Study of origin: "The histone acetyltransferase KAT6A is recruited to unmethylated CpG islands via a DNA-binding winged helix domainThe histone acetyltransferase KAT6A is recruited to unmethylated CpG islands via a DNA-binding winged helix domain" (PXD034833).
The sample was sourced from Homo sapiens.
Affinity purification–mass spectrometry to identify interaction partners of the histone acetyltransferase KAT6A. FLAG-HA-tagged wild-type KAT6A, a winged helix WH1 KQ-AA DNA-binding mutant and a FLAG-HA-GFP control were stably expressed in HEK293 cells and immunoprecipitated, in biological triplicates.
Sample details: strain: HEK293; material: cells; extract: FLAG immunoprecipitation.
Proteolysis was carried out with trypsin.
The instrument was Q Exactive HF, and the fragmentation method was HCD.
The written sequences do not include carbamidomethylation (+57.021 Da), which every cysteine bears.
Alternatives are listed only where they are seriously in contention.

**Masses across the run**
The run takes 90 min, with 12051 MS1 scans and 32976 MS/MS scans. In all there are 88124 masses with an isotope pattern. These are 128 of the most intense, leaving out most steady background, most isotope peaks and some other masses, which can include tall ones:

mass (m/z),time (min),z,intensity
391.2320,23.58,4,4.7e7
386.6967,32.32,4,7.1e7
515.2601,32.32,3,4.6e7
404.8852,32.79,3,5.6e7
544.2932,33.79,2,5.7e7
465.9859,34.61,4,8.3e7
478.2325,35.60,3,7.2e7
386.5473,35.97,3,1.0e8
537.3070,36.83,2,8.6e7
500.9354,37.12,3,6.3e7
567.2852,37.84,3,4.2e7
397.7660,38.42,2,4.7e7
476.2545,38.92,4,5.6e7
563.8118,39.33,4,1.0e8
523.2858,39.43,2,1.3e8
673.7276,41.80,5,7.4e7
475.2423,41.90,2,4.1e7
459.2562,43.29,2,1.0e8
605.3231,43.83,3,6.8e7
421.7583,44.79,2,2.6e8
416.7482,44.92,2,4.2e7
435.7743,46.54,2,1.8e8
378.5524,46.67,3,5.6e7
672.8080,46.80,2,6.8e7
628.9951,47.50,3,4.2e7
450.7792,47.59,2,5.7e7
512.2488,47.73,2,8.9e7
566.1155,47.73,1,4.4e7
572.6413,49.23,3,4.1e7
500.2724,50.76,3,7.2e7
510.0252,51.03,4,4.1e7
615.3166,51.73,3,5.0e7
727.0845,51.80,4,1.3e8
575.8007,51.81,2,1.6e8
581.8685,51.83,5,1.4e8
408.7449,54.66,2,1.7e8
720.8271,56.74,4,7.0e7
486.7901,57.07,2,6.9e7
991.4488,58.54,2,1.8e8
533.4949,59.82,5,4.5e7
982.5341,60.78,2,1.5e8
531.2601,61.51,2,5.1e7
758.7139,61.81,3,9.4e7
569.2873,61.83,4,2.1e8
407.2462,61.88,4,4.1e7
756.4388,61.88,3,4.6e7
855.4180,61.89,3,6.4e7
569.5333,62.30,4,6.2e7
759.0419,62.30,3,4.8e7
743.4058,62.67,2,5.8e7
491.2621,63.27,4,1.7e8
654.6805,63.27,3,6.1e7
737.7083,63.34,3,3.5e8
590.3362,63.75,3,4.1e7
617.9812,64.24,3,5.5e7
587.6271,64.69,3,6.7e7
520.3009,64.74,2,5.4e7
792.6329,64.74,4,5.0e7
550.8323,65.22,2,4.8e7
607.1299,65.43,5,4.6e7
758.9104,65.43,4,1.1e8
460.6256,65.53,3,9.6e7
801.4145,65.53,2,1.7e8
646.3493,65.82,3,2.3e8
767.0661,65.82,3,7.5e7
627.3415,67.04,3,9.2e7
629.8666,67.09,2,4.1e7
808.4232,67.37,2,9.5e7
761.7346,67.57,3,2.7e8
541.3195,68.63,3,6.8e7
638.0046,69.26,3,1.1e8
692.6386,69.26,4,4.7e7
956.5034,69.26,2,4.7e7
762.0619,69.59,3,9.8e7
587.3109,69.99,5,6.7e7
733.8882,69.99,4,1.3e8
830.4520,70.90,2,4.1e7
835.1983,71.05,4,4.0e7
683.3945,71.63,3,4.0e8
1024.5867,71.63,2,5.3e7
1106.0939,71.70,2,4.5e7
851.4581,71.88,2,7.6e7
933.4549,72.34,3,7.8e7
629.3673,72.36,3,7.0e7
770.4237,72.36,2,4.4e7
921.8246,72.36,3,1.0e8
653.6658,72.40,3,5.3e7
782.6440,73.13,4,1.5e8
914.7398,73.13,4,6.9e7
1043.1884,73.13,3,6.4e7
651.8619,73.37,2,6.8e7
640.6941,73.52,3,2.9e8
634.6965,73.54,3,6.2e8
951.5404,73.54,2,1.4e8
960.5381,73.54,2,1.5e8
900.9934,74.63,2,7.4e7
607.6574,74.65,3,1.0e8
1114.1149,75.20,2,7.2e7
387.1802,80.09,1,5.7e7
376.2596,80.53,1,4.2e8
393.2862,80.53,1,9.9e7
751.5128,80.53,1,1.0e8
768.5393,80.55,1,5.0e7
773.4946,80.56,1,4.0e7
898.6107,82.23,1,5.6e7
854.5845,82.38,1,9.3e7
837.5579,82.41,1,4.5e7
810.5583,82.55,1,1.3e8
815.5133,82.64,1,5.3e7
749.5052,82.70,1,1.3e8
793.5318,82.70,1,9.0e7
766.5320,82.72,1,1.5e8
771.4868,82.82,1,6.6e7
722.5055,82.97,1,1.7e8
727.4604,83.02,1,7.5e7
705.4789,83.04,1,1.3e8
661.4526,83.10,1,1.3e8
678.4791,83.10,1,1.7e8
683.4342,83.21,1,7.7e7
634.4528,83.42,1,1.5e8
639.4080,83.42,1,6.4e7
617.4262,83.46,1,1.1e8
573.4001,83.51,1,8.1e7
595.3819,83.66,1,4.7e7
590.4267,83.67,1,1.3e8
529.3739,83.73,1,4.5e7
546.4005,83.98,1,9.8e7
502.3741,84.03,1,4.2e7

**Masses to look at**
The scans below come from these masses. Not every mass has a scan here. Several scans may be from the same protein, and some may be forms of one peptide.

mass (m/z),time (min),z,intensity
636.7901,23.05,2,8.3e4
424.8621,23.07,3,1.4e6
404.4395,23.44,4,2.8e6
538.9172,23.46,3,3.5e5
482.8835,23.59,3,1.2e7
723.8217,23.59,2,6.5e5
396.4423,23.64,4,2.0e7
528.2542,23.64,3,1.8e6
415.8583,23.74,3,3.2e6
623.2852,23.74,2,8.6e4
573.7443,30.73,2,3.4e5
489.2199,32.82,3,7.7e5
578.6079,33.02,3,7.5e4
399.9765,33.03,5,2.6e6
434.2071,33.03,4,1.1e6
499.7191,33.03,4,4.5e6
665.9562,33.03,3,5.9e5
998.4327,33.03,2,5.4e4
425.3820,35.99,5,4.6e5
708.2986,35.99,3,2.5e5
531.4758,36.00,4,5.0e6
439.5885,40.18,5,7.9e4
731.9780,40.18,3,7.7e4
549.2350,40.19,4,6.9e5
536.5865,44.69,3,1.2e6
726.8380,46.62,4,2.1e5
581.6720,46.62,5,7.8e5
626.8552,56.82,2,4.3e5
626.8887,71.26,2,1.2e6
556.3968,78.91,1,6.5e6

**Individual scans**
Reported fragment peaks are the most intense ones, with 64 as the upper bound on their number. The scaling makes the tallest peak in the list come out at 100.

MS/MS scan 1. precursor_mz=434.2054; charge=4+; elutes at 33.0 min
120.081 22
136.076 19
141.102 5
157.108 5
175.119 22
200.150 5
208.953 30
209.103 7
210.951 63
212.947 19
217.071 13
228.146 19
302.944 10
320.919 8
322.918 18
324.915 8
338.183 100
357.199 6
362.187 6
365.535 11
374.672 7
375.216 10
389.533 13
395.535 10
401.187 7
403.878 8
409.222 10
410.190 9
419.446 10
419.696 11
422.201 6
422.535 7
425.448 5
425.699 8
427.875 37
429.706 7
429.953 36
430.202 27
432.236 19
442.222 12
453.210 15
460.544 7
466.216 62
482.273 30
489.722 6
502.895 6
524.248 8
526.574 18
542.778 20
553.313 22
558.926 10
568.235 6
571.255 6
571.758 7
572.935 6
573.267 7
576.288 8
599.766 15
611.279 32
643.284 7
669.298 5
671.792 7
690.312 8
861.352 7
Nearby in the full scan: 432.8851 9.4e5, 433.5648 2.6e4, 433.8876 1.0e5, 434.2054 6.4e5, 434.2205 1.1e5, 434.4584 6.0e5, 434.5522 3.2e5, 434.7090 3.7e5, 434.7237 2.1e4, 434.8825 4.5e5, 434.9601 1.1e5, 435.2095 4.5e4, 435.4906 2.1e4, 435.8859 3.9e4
Ion assignments: 120.081 (imm(F)), 136.076 (imm(Y)), 157.108 (y1-18), 175.119 (y1), 200.150 (a2), 228.146 (b2), 338.183 (y2), 375.216 (b3), 389.533 (b10(3+)), 427.875 (b11(3+)), 429.706 (precursor-18(4+)), 429.953 (precursor-17(4+)), 430.202 (precursor-17(4+) isotope), 432.236 (b4), 453.210 (y3), 466.216 (b12(3+)), 489.722 (y7-17(2+)), 502.895 (y12(3+)), 526.574 (y13(3+)), 568.235 (y4), 571.255 (y8-17(2+)), 571.758 (y8-17(2+) isotope), 576.288 (b6), 599.766 (y9-17(2+)), 643.284 (y10-17(2+)), 671.792 (y11-17(2+)), 690.312 (b12-17(2+))
Match: RAFGSGYRRDDDYR 90%
Protein: Eukaryotic translation initiation factor 4B (EIF4B, P23588)

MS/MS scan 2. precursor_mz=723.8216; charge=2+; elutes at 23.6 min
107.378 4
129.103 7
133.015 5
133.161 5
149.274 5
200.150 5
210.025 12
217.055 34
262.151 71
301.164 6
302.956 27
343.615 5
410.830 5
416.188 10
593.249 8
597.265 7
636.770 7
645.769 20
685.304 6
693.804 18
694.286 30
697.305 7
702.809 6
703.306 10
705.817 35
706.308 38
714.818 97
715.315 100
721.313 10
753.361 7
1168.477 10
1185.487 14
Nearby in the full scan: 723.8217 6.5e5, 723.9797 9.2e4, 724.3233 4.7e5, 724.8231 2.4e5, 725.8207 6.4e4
Ion assignments: 262.151 (y2), 301.164 (b3), 416.188 (b4), 593.249 (b10(2+)), 597.265 (y5), 636.770 (b11(2+)), 694.286 (b6), 714.818 (precursor-18(2+)), 715.315 (precursor-17(2+)), 753.361 (y6), 1168.477 (b10-17), 1185.487 (b10)
Match: GSRDYDRGYDSR 99%
Protein: Eukaryotic translation initiation factor 4B (EIF4B, P23588)

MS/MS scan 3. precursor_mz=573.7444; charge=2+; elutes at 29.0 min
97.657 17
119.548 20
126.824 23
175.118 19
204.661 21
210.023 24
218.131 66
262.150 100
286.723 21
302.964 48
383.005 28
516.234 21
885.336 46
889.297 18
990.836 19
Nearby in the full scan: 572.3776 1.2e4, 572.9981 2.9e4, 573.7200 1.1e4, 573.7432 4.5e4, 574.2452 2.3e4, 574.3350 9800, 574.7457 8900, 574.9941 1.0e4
Ion assignments: 175.118 (y1), 262.150 (y2), 516.234 (y8(2+)), 885.336 (b7)
Match: DYDRGYDSR 90%
Protein: Eukaryotic translation initiation factor 4B (EIF4B, P23588)

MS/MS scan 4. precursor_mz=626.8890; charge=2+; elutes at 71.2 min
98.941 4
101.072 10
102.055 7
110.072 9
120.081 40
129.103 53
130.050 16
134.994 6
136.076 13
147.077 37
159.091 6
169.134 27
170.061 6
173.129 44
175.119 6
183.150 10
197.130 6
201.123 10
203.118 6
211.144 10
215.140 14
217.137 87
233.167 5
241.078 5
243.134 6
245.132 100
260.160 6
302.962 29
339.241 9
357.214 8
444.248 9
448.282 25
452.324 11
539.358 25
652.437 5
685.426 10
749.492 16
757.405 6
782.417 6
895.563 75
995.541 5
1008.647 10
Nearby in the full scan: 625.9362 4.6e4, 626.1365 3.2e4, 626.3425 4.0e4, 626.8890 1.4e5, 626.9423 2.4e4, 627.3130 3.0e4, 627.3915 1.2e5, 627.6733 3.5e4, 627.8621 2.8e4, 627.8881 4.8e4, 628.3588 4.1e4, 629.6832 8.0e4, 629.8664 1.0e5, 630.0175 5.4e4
Ion assignments: 101.072 (imm(Q)), 130.050 (y1-17), 147.077 (y1), 173.129 (internal IS-28), 183.150 (internal IP-28), 201.123 (internal IS), 211.144 (internal IP), 217.137 (a2), 243.134 (y2-17), 245.132 (b2), 260.160 (y2), 339.241 (internal PLK), 357.214 (y3), 444.248 (y4), 448.282 (y8(2+)), 452.324 (internal IPLK), 539.358 (internal PLKIS), 685.426 (y6), 895.563 (y8), 1008.647 (y9)
Match: IMIPLKISPLQ 99%
Protein: Protein NipSnap homolog 1 (NIPSNAP1, Q9BPW8)

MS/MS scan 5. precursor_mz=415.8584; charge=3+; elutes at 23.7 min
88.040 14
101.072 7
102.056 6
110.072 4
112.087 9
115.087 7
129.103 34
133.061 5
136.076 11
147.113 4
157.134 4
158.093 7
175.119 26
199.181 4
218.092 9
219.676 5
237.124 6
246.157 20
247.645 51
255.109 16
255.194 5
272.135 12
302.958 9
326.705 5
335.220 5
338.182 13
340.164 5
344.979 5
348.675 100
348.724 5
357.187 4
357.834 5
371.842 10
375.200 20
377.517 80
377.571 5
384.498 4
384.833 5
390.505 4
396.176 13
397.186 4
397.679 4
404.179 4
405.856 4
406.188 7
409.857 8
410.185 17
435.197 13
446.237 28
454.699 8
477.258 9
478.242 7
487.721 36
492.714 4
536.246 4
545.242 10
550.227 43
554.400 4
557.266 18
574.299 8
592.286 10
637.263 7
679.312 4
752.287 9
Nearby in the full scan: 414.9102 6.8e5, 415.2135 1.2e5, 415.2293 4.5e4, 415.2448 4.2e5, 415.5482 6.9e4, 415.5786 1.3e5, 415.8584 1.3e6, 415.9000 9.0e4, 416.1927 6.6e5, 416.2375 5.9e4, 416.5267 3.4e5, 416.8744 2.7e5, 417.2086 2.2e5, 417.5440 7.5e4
Ion assignments: 88.040 (a1), 112.087 (imm(R-17)), 136.076 (imm(Y)), 158.093 (y1-17), 175.119 (y1), 247.645 (y3(2+)), 255.109 (b2-17), 272.135 (b2), 338.182 (y2), 340.164 (y5-17(2+)), 348.675 (y5(2+)), 377.517 (y8(3+)), 397.186 (y6-18(2+)), 397.679 (y6-17(2+)), 406.188 (y6(2+)), 409.857 (precursor-18(3+)), 410.185 (precursor-17(3+)), 435.197 (b3), 454.699 (b7(2+)), 477.258 (y3-17), 487.721 (y7(2+)), 550.227 (b4), 592.286 (y4-17), 637.263 (b5), 679.312 (y5-17), 752.287 (b6)
Match: DRYDSDRYR 99%
Protein: Eukaryotic translation initiation factor 4B (EIF4B, P23588)

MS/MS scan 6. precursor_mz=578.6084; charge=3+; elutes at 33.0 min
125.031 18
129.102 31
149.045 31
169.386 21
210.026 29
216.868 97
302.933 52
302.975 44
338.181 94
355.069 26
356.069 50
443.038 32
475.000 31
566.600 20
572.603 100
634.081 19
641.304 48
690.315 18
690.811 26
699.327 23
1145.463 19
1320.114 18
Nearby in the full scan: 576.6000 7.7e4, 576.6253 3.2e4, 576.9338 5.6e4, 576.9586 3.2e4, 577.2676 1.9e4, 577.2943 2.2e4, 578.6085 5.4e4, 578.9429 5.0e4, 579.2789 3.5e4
Ion assignments: 338.181 (y2), 572.603 (precursor-18(3+)), 641.304 (b11(2+)), 690.315 (b12-17(2+)), 690.811 (b12-17(2+) isotope)
Match: RAFGSGYRRDDDYR 60%
Protein: Eukaryotic translation initiation factor 4B (EIF4B, P23588), if the peptide is right

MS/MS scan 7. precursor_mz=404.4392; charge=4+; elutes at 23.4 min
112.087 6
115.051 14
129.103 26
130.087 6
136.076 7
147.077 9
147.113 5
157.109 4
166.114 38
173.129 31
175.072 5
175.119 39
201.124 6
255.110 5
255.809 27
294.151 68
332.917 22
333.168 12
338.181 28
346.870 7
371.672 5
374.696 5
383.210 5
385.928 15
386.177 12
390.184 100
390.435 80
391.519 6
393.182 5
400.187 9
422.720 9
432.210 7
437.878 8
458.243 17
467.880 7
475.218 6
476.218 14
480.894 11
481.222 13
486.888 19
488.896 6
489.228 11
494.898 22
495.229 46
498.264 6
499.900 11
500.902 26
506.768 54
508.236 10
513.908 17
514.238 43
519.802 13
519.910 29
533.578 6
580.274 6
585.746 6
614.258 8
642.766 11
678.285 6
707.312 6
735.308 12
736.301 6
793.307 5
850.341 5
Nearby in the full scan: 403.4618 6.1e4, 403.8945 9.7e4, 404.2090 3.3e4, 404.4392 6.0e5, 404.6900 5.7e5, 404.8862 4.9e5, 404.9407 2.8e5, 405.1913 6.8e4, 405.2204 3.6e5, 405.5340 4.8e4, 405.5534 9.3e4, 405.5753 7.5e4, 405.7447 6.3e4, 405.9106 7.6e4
Ion assignments: 112.087 (imm(R-17)), 115.051 (b2), 136.076 (imm(Y)), 157.109 (y1-18), 166.114 (y2(2+)), 175.119 (y1), 255.809 (y5(3+)), 294.151 (y6(3+)), 374.696 (y5-17(2+)), 383.210 (y5(2+)), 386.177 (internal GGDR), 390.184 (y12(4+)), 390.435 (y12(4+) isotope), 391.519 (y8(3+)), 400.187 (precursor-17(4+)), 432.210 (y6-17(2+)), 500.902 (y11(3+)), 519.910 (y12(3+)), 642.766 (b11(2+)), 707.312 (a7), 735.308 (b7), 850.341 (b8)
Match: GGGDRYEDRYDRR 98%
Protein: Eukaryotic translation initiation factor 4B (EIF4B, P23588)

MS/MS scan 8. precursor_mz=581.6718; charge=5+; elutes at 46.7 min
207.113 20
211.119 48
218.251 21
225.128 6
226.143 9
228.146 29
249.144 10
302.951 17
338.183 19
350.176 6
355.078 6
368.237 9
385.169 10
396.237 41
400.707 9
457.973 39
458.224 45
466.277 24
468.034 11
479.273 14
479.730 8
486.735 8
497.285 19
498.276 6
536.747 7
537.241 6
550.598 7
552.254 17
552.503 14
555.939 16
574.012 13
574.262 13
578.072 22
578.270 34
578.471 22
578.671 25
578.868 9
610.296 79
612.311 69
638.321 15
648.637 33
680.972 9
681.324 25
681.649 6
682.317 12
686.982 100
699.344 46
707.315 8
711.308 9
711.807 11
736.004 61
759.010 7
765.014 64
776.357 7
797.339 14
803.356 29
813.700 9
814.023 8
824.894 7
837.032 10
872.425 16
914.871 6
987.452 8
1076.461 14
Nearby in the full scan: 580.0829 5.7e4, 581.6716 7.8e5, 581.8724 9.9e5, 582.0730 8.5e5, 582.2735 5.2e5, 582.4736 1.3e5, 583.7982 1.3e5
Ion assignments: 211.119 (b2-17), 225.128 (y3-17(2+)), 228.146 (b2), 249.144 (b5(2+)), 338.183 (y2), 350.176 (b7(2+)), 368.237 (a4), 385.169 (internal PATD), 396.237 (b4), 466.277 (y3), 479.273 (b5-18), 497.285 (b5), 555.939 (y14(3+)), 578.072 (precursor-18(5+)), 578.270 (precursor-17(5+)), 578.471 (precursor-17(5+) isotope), 578.671 (precursor-17(5+) 2nd isotope), 578.868 (precursor-17(5+) 3rd isotope), 610.296 (y15(3+)), 612.311 (b6), 638.321 (y5), 648.637 (y16(3+)), 681.324 (b7-18), 682.317 (b7-17), 686.982 (y17(3+)), 699.344 (b7), 707.315 (b19(3+)), 736.004 (y18(3+)), 765.014 (y19(3+)), 776.357 (y13-17(2+)), 803.356 (y20(3+)), 813.700 (b22(3+)), 824.894 (y14-17(2+)), 837.032 (y21(3+)), 872.425 (y7), 987.452 (y8), 1076.461 (b10)
Match: ARPATDSFDDYPPRRGDDSFGDKYR 99%
Protein: Eukaryotic translation initiation factor 4B (EIF4B, P23588)

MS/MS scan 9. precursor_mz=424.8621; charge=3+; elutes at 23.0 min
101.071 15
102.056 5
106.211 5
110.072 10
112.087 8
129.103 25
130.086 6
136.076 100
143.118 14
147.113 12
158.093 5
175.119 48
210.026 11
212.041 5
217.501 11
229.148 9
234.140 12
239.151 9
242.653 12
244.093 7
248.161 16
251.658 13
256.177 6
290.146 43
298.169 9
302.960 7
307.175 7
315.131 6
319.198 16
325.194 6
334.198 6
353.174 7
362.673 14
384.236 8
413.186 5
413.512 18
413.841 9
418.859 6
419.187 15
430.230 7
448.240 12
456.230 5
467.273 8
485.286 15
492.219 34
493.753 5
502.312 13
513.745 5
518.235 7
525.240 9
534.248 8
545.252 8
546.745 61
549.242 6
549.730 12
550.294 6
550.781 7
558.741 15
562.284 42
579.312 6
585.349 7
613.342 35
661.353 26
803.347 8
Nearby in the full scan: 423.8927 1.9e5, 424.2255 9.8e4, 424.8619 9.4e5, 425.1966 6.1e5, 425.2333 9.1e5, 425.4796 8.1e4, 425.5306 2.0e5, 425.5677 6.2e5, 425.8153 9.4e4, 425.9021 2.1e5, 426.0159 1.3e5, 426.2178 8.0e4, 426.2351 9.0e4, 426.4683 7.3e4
Ion assignments: 112.087 (imm(R-17)), 136.076 (imm(Y)), 158.093 (y1-17), 175.119 (y1), 290.146 (y2), 353.174 (b6(2+)), 362.673 (y5(2+)), 418.859 (precursor-18(3+)), 419.187 (precursor-17(3+)), 492.219 (b8(2+)), 518.235 (y8-17(2+)), 546.745 (y9-17(2+)), 549.242 (b5), 549.730 (b9(2+))
Match: YGGRDRYDDR 90%
Protein: Eukaryotic translation initiation factor 4B (EIF4B, P23588)
Probable second peptide in the scan: VRQTQVNEATK/3 at m/z 425.23, with 147.113 (y1), 248.161 (y2), 256.177 (b2), 319.198 (y3), 384.236 (b3), 448.240 (y4), 485.286 (b4), 562.284 (y5), 613.342 (b5), 661.353 (y6)

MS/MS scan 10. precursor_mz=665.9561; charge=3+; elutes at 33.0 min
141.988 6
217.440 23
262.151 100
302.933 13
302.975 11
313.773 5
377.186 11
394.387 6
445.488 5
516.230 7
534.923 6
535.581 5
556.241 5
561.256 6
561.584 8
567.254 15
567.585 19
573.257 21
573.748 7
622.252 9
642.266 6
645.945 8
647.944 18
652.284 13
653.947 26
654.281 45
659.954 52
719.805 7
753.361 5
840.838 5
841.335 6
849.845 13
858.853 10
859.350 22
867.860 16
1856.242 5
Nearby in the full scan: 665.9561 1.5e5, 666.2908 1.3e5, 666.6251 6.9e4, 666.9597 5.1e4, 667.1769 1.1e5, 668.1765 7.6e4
Against scan 2, the neutral mass is about 549.22 Da heavier. Shared peaks include scan 2's y2 and y6. Moved by the same mass, divided by the ion's charge: that scan's b10(2+) to 867.860 (b14(2+) here).
Ion assignments: 262.151 (y2), 377.186 (y6(2+)), 516.230 (y8(2+)), 573.257 (y14(3+)), 573.748 (y9(2+)), 622.252 (b10(2+)), 659.954 (precursor-18(3+)), 719.805 (b12-18(2+)), 753.361 (y6), 858.853 (b14-18(2+)), 859.350 (b14-17(2+)), 867.860 (b14(2+))
Match: YDDRGSRDYDRGYDSR 90%
Protein: Eukaryotic translation initiation factor 4B (EIF4B, P23588)

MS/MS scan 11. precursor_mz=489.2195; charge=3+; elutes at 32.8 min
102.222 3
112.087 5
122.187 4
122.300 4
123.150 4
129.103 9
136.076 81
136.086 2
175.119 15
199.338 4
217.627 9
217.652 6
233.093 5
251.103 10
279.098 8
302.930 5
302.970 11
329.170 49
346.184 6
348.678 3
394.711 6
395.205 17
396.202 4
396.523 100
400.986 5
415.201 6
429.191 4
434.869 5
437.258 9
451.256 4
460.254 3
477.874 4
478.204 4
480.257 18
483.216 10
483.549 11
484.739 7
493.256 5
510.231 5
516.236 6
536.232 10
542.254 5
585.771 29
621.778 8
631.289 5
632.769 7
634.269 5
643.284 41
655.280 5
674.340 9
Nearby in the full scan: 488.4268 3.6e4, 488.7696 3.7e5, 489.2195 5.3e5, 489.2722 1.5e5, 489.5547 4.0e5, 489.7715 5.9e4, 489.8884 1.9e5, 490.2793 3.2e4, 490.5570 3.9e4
Ion assignments: 112.087 (imm(R-17)), 136.076 (imm(Y)), 175.119 (y1), 251.103 (a2), 279.098 (b2), 395.205 (y3), 396.523 (y9(3+)), 415.201 (y6(2+)), 434.869 (y10(3+)), 483.216 (precursor-18(3+)), 483.549 (precursor-17(3+)), 484.739 (y7-17(2+)), 493.256 (y7(2+)), 510.231 (y4), 536.232 (b8(2+)), 542.254 (y8-17(2+)), 585.771 (y9-17(2+)), 643.284 (y10-17(2+))
Match: YDSDRYRDGYR 99%
Protein: Eukaryotic translation initiation factor 4B (EIF4B, P23588)

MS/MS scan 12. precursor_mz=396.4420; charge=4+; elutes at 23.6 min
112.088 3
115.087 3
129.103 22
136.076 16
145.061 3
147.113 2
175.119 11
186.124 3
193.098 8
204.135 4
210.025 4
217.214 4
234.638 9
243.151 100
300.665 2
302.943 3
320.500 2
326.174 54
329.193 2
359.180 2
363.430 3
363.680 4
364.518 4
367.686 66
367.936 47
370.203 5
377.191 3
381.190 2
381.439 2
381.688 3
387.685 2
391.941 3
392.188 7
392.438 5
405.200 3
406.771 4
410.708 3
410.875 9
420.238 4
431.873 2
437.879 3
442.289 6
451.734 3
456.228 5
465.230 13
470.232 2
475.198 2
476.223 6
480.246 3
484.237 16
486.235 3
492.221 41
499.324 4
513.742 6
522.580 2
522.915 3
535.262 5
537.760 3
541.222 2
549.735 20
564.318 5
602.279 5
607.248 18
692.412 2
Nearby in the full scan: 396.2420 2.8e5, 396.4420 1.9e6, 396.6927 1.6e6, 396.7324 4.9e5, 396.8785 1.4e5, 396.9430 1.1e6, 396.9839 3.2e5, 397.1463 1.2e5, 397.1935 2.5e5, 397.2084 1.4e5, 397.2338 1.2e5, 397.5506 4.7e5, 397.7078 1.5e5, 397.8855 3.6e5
Ion assignments: 112.088 (imm(R-17)), 136.076 (imm(Y)), 145.061 (a2), 175.119 (y1), 234.638 (y4-17(2+)), 243.151 (y4(2+)), 300.665 (y5(2+)), 326.174 (y8(3+)), 364.518 (y9(3+)), 367.686 (y12(4+)), 367.936 (y12(4+) isotope), 370.203 (y6-17(2+)), 377.191 (internal GYR), 391.941 (precursor-18(4+)), 392.188 (precursor-17(4+)), 392.438 (precursor-17(4+) isotope), 451.734 (y7-17(2+)), 475.198 (b4-17), 480.246 (y8-17(2+)), 492.221 (b4), 537.760 (y9-17(2+)), 541.222 (b9-17(2+)), 549.735 (b9(2+)), 607.248 (b5)
Match: DGYRDGYRDGPRR 90%
Protein: Eukaryotic translation initiation factor 4B (EIF4B, P23588)

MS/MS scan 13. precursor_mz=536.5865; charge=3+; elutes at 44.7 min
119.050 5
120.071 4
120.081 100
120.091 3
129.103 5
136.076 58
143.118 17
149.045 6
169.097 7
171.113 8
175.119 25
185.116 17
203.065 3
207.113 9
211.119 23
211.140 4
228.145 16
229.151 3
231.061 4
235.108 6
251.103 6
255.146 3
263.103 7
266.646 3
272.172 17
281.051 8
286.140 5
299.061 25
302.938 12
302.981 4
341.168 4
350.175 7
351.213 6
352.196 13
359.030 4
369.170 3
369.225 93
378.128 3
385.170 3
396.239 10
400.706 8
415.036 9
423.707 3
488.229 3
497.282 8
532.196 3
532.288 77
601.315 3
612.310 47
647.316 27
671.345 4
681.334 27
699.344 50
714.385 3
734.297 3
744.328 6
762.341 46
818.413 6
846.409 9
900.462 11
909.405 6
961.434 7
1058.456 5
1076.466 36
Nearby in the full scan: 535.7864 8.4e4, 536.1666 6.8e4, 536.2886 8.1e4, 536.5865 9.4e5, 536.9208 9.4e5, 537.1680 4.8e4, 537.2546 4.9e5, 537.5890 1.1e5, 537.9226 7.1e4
Against scan 8, the neutral mass is about 1296.58 Da lighter. The peaks in common include that scan's b2, b4, b5, b6, b7, b7(2+) and b10.
Ion assignments: 120.081 (imm(F)), 136.076 (imm(Y)), 169.097 (internal PA), 175.119 (y1), 185.116 (y3(2+)), 203.065 (internal DS), 207.113 (internal SF-28), 211.119 (b2-17), 228.145 (b2), 231.061 (internal DD), 235.108 (internal SF), 255.146 (y2-17), 263.103 (internal FD), 266.646 (y4(2+)), 272.172 (y2), 341.168 (b7-18(2+)), 350.175 (b7(2+)), 351.213 (y3-18), 352.196 (y3-17), 369.225 (y3), 378.128 (internal FDD), 385.170 (internal PATD), 396.239 (b4), 423.707 (b8(2+)), 497.282 (b5), 532.288 (y4), 612.310 (b6), 647.316 (y5), 671.345 (a7), 681.334 (b7-18), 699.344 (b7), 744.328 (y6-18), 762.341 (y6), 818.413 (a8), 846.409 (b8), 909.405 (y7), 961.434 (b9), 1058.456 (b10-18), 1076.466 (b10)
Match: ARPATDSFDDYPPR 99%
Protein: Eukaryotic translation initiation factor 4B (EIF4B, P23588)

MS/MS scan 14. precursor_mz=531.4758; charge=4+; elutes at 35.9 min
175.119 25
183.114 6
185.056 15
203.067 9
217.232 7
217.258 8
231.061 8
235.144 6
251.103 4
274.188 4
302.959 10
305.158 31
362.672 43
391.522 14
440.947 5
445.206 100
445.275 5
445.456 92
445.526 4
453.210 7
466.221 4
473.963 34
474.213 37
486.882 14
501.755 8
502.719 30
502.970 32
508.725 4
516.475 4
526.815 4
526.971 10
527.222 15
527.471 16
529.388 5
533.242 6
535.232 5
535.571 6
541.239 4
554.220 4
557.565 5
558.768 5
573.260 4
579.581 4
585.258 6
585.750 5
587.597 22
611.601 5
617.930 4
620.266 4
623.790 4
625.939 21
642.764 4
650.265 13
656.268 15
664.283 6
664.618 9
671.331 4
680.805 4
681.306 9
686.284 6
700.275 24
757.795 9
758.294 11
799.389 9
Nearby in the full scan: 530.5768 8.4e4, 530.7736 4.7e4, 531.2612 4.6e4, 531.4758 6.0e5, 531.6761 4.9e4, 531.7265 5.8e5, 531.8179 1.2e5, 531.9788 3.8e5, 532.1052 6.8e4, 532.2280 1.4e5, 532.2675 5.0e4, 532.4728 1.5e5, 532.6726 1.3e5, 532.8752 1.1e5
Ion assignments: 175.119 (y1), 203.067 (a2), 231.061 (b2), 305.158 (y4(2+)), 362.672 (y5(2+)), 391.522 (y8(3+)), 445.206 (y14(4+)), 445.456 (y14(4+) isotope), 453.210 (y3), 473.963 (y15(4+)), 474.213 (y15(4+) isotope), 486.882 (y12(3+)), 502.719 (y16(4+)), 502.970 (y16(4+) isotope), 508.725 (y7(2+)), 526.971 (precursor-18(4+)), 527.222 (precursor-17(4+)), 527.471 (precursor-17(4+) isotope), 554.220 (b10(2+)), 557.565 (b14(3+)), 650.265 (b16(3+)), 664.283 (y10-17(2+)), 700.275 (b12(2+)), 757.795 (b13(2+)), 758.294 (b13(2+) isotope)
Match: DDDYRGGGDRYEDRYDR 99%
Protein: Eukaryotic translation initiation factor 4B (EIF4B, P23588)

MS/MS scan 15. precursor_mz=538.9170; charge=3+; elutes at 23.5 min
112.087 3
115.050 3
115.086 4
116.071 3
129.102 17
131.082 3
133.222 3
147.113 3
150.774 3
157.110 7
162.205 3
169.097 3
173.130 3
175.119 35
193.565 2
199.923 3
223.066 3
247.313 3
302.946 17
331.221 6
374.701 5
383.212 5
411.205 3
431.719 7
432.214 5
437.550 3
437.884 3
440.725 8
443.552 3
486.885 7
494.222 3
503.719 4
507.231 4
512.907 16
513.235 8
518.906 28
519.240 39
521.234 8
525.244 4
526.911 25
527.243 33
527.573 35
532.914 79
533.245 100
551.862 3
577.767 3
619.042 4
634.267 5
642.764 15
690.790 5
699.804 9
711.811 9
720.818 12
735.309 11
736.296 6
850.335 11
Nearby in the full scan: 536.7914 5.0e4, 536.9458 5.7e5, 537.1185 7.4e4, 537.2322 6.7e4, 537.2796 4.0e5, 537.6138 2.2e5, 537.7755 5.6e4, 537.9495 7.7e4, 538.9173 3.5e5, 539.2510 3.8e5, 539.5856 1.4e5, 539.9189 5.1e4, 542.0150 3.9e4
Same neutral mass as scan 7, in a different charge state and at about the same time. The peaks in common include scan 7's b2, b7, b8, b11(2+), y1 and y5(2+).
Ion assignments: 112.087 (imm(R-17)), 115.050 (b2), 157.110 (y1-18), 175.119 (y1), 331.221 (y2), 374.701 (y5-17(2+)), 383.212 (y5(2+)), 431.719 (y6-18(2+)), 432.214 (y6-17(2+)), 440.725 (y6(2+)), 503.719 (b9(2+)), 532.914 (precursor-18(3+)), 533.245 (precursor-17(3+)), 577.767 (y8-18(2+)), 642.764 (b11(2+)), 711.811 (b12-18(2+)), 720.818 (b12(2+)), 735.309 (b7), 850.335 (b8)
Match: GGGDRYEDRYDRR 99%
Protein: Eukaryotic translation initiation factor 4B (EIF4B, P23588)

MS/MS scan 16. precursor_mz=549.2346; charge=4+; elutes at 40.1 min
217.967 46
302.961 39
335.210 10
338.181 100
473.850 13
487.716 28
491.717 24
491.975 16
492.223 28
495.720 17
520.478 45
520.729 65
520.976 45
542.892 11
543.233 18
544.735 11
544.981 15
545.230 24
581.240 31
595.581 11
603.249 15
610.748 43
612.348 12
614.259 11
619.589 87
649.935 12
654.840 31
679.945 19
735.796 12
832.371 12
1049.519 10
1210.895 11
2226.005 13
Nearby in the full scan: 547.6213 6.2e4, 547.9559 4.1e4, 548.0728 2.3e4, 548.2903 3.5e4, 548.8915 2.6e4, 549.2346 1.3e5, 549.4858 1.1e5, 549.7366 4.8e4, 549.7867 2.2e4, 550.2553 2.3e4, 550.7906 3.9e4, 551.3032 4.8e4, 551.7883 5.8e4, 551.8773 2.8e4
Ion assignments: 338.181 (y2), 487.716 (y7(2+)), 491.717 (y15(4+)), 495.720 (b8(2+)), 520.478 (y16(4+)), 520.729 (y16(4+) isotope), 520.976 (y16(4+) 2nd isotope), 542.892 (b13(3+)), 544.735 (precursor-18(4+)), 544.981 (precursor-17(4+)), 545.230 (y8(2+)), 581.240 (b14(3+)), 603.249 (y14(3+)), 610.748 (b10(2+)), 619.589 (b15(3+)), 735.796 (b12(2+))
Match: DDRSWSSRDDYSRDDYR 99%
Protein: Eukaryotic translation initiation factor 4B (EIF4B, P23588)

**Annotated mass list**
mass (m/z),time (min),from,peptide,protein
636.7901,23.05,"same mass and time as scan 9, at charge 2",YGGRDRYDDR,EIF4B
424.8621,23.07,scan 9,YGGRDRYDDR,EIF4B
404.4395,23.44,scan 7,GGGDRYEDRYDRR,EIF4B
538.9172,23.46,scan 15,GGGDRYEDRYDRR,EIF4B
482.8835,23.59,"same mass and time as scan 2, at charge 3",GSRDYDRGYDSR,EIF4B
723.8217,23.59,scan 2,GSRDYDRGYDSR,EIF4B
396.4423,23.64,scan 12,DGYRDGYRDGPRR,EIF4B
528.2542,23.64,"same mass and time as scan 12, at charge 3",DGYRDGYRDGPRR,EIF4B
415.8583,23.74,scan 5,DRYDSDRYR,EIF4B
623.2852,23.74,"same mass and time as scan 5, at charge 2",DRYDSDRYR,EIF4B
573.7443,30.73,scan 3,DYDRGYDSR,EIF4B
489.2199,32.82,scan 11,YDSDRYRDGYR,EIF4B
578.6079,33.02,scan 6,RAFGSGYRRDDDYR (uncertain),"EIF4B, if the peptide is right"
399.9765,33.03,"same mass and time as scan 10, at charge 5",YDDRGSRDYDRGYDSR,EIF4B
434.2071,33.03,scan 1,RAFGSGYRRDDDYR,EIF4B
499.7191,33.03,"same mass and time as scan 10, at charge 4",YDDRGSRDYDRGYDSR,EIF4B
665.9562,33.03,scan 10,YDDRGSRDYDRGYDSR,EIF4B
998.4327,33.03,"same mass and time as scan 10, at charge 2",YDDRGSRDYDRGYDSR,EIF4B
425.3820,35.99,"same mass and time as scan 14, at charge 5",DDDYRGGGDRYEDRYDR,EIF4B
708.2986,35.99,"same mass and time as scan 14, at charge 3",DDDYRGGGDRYEDRYDR,EIF4B
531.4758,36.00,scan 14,DDDYRGGGDRYEDRYDR,EIF4B
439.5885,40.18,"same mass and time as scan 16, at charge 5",DDRSWSSRDDYSRDDYR,EIF4B
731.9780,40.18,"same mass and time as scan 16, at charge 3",DDRSWSSRDDYSRDDYR,EIF4B
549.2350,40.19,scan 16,DDRSWSSRDDYSRDDYR,EIF4B
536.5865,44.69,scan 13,ARPATDSFDDYPPR,EIF4B
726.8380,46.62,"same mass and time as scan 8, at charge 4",ARPATDSFDDYPPRRGDDSFGDKYR,EIF4B
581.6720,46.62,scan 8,ARPATDSFDDYPPRRGDDSFGDKYR,EIF4B
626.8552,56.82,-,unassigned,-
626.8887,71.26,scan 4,IMIPLKISPLQ,NIPSNAP1
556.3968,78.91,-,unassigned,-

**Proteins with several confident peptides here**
- Scans 1, 2, 3, 5, 7, 8, 9, 10, 11, 12, 13, 14, 15 and 16: 13 peptides of Eukaryotic translation initiation factor 4B (EIF4B, P23588). These scans cover residues 201-247, 252-273 and 279-322 of its 611 residues. Scan 6 may belong here too.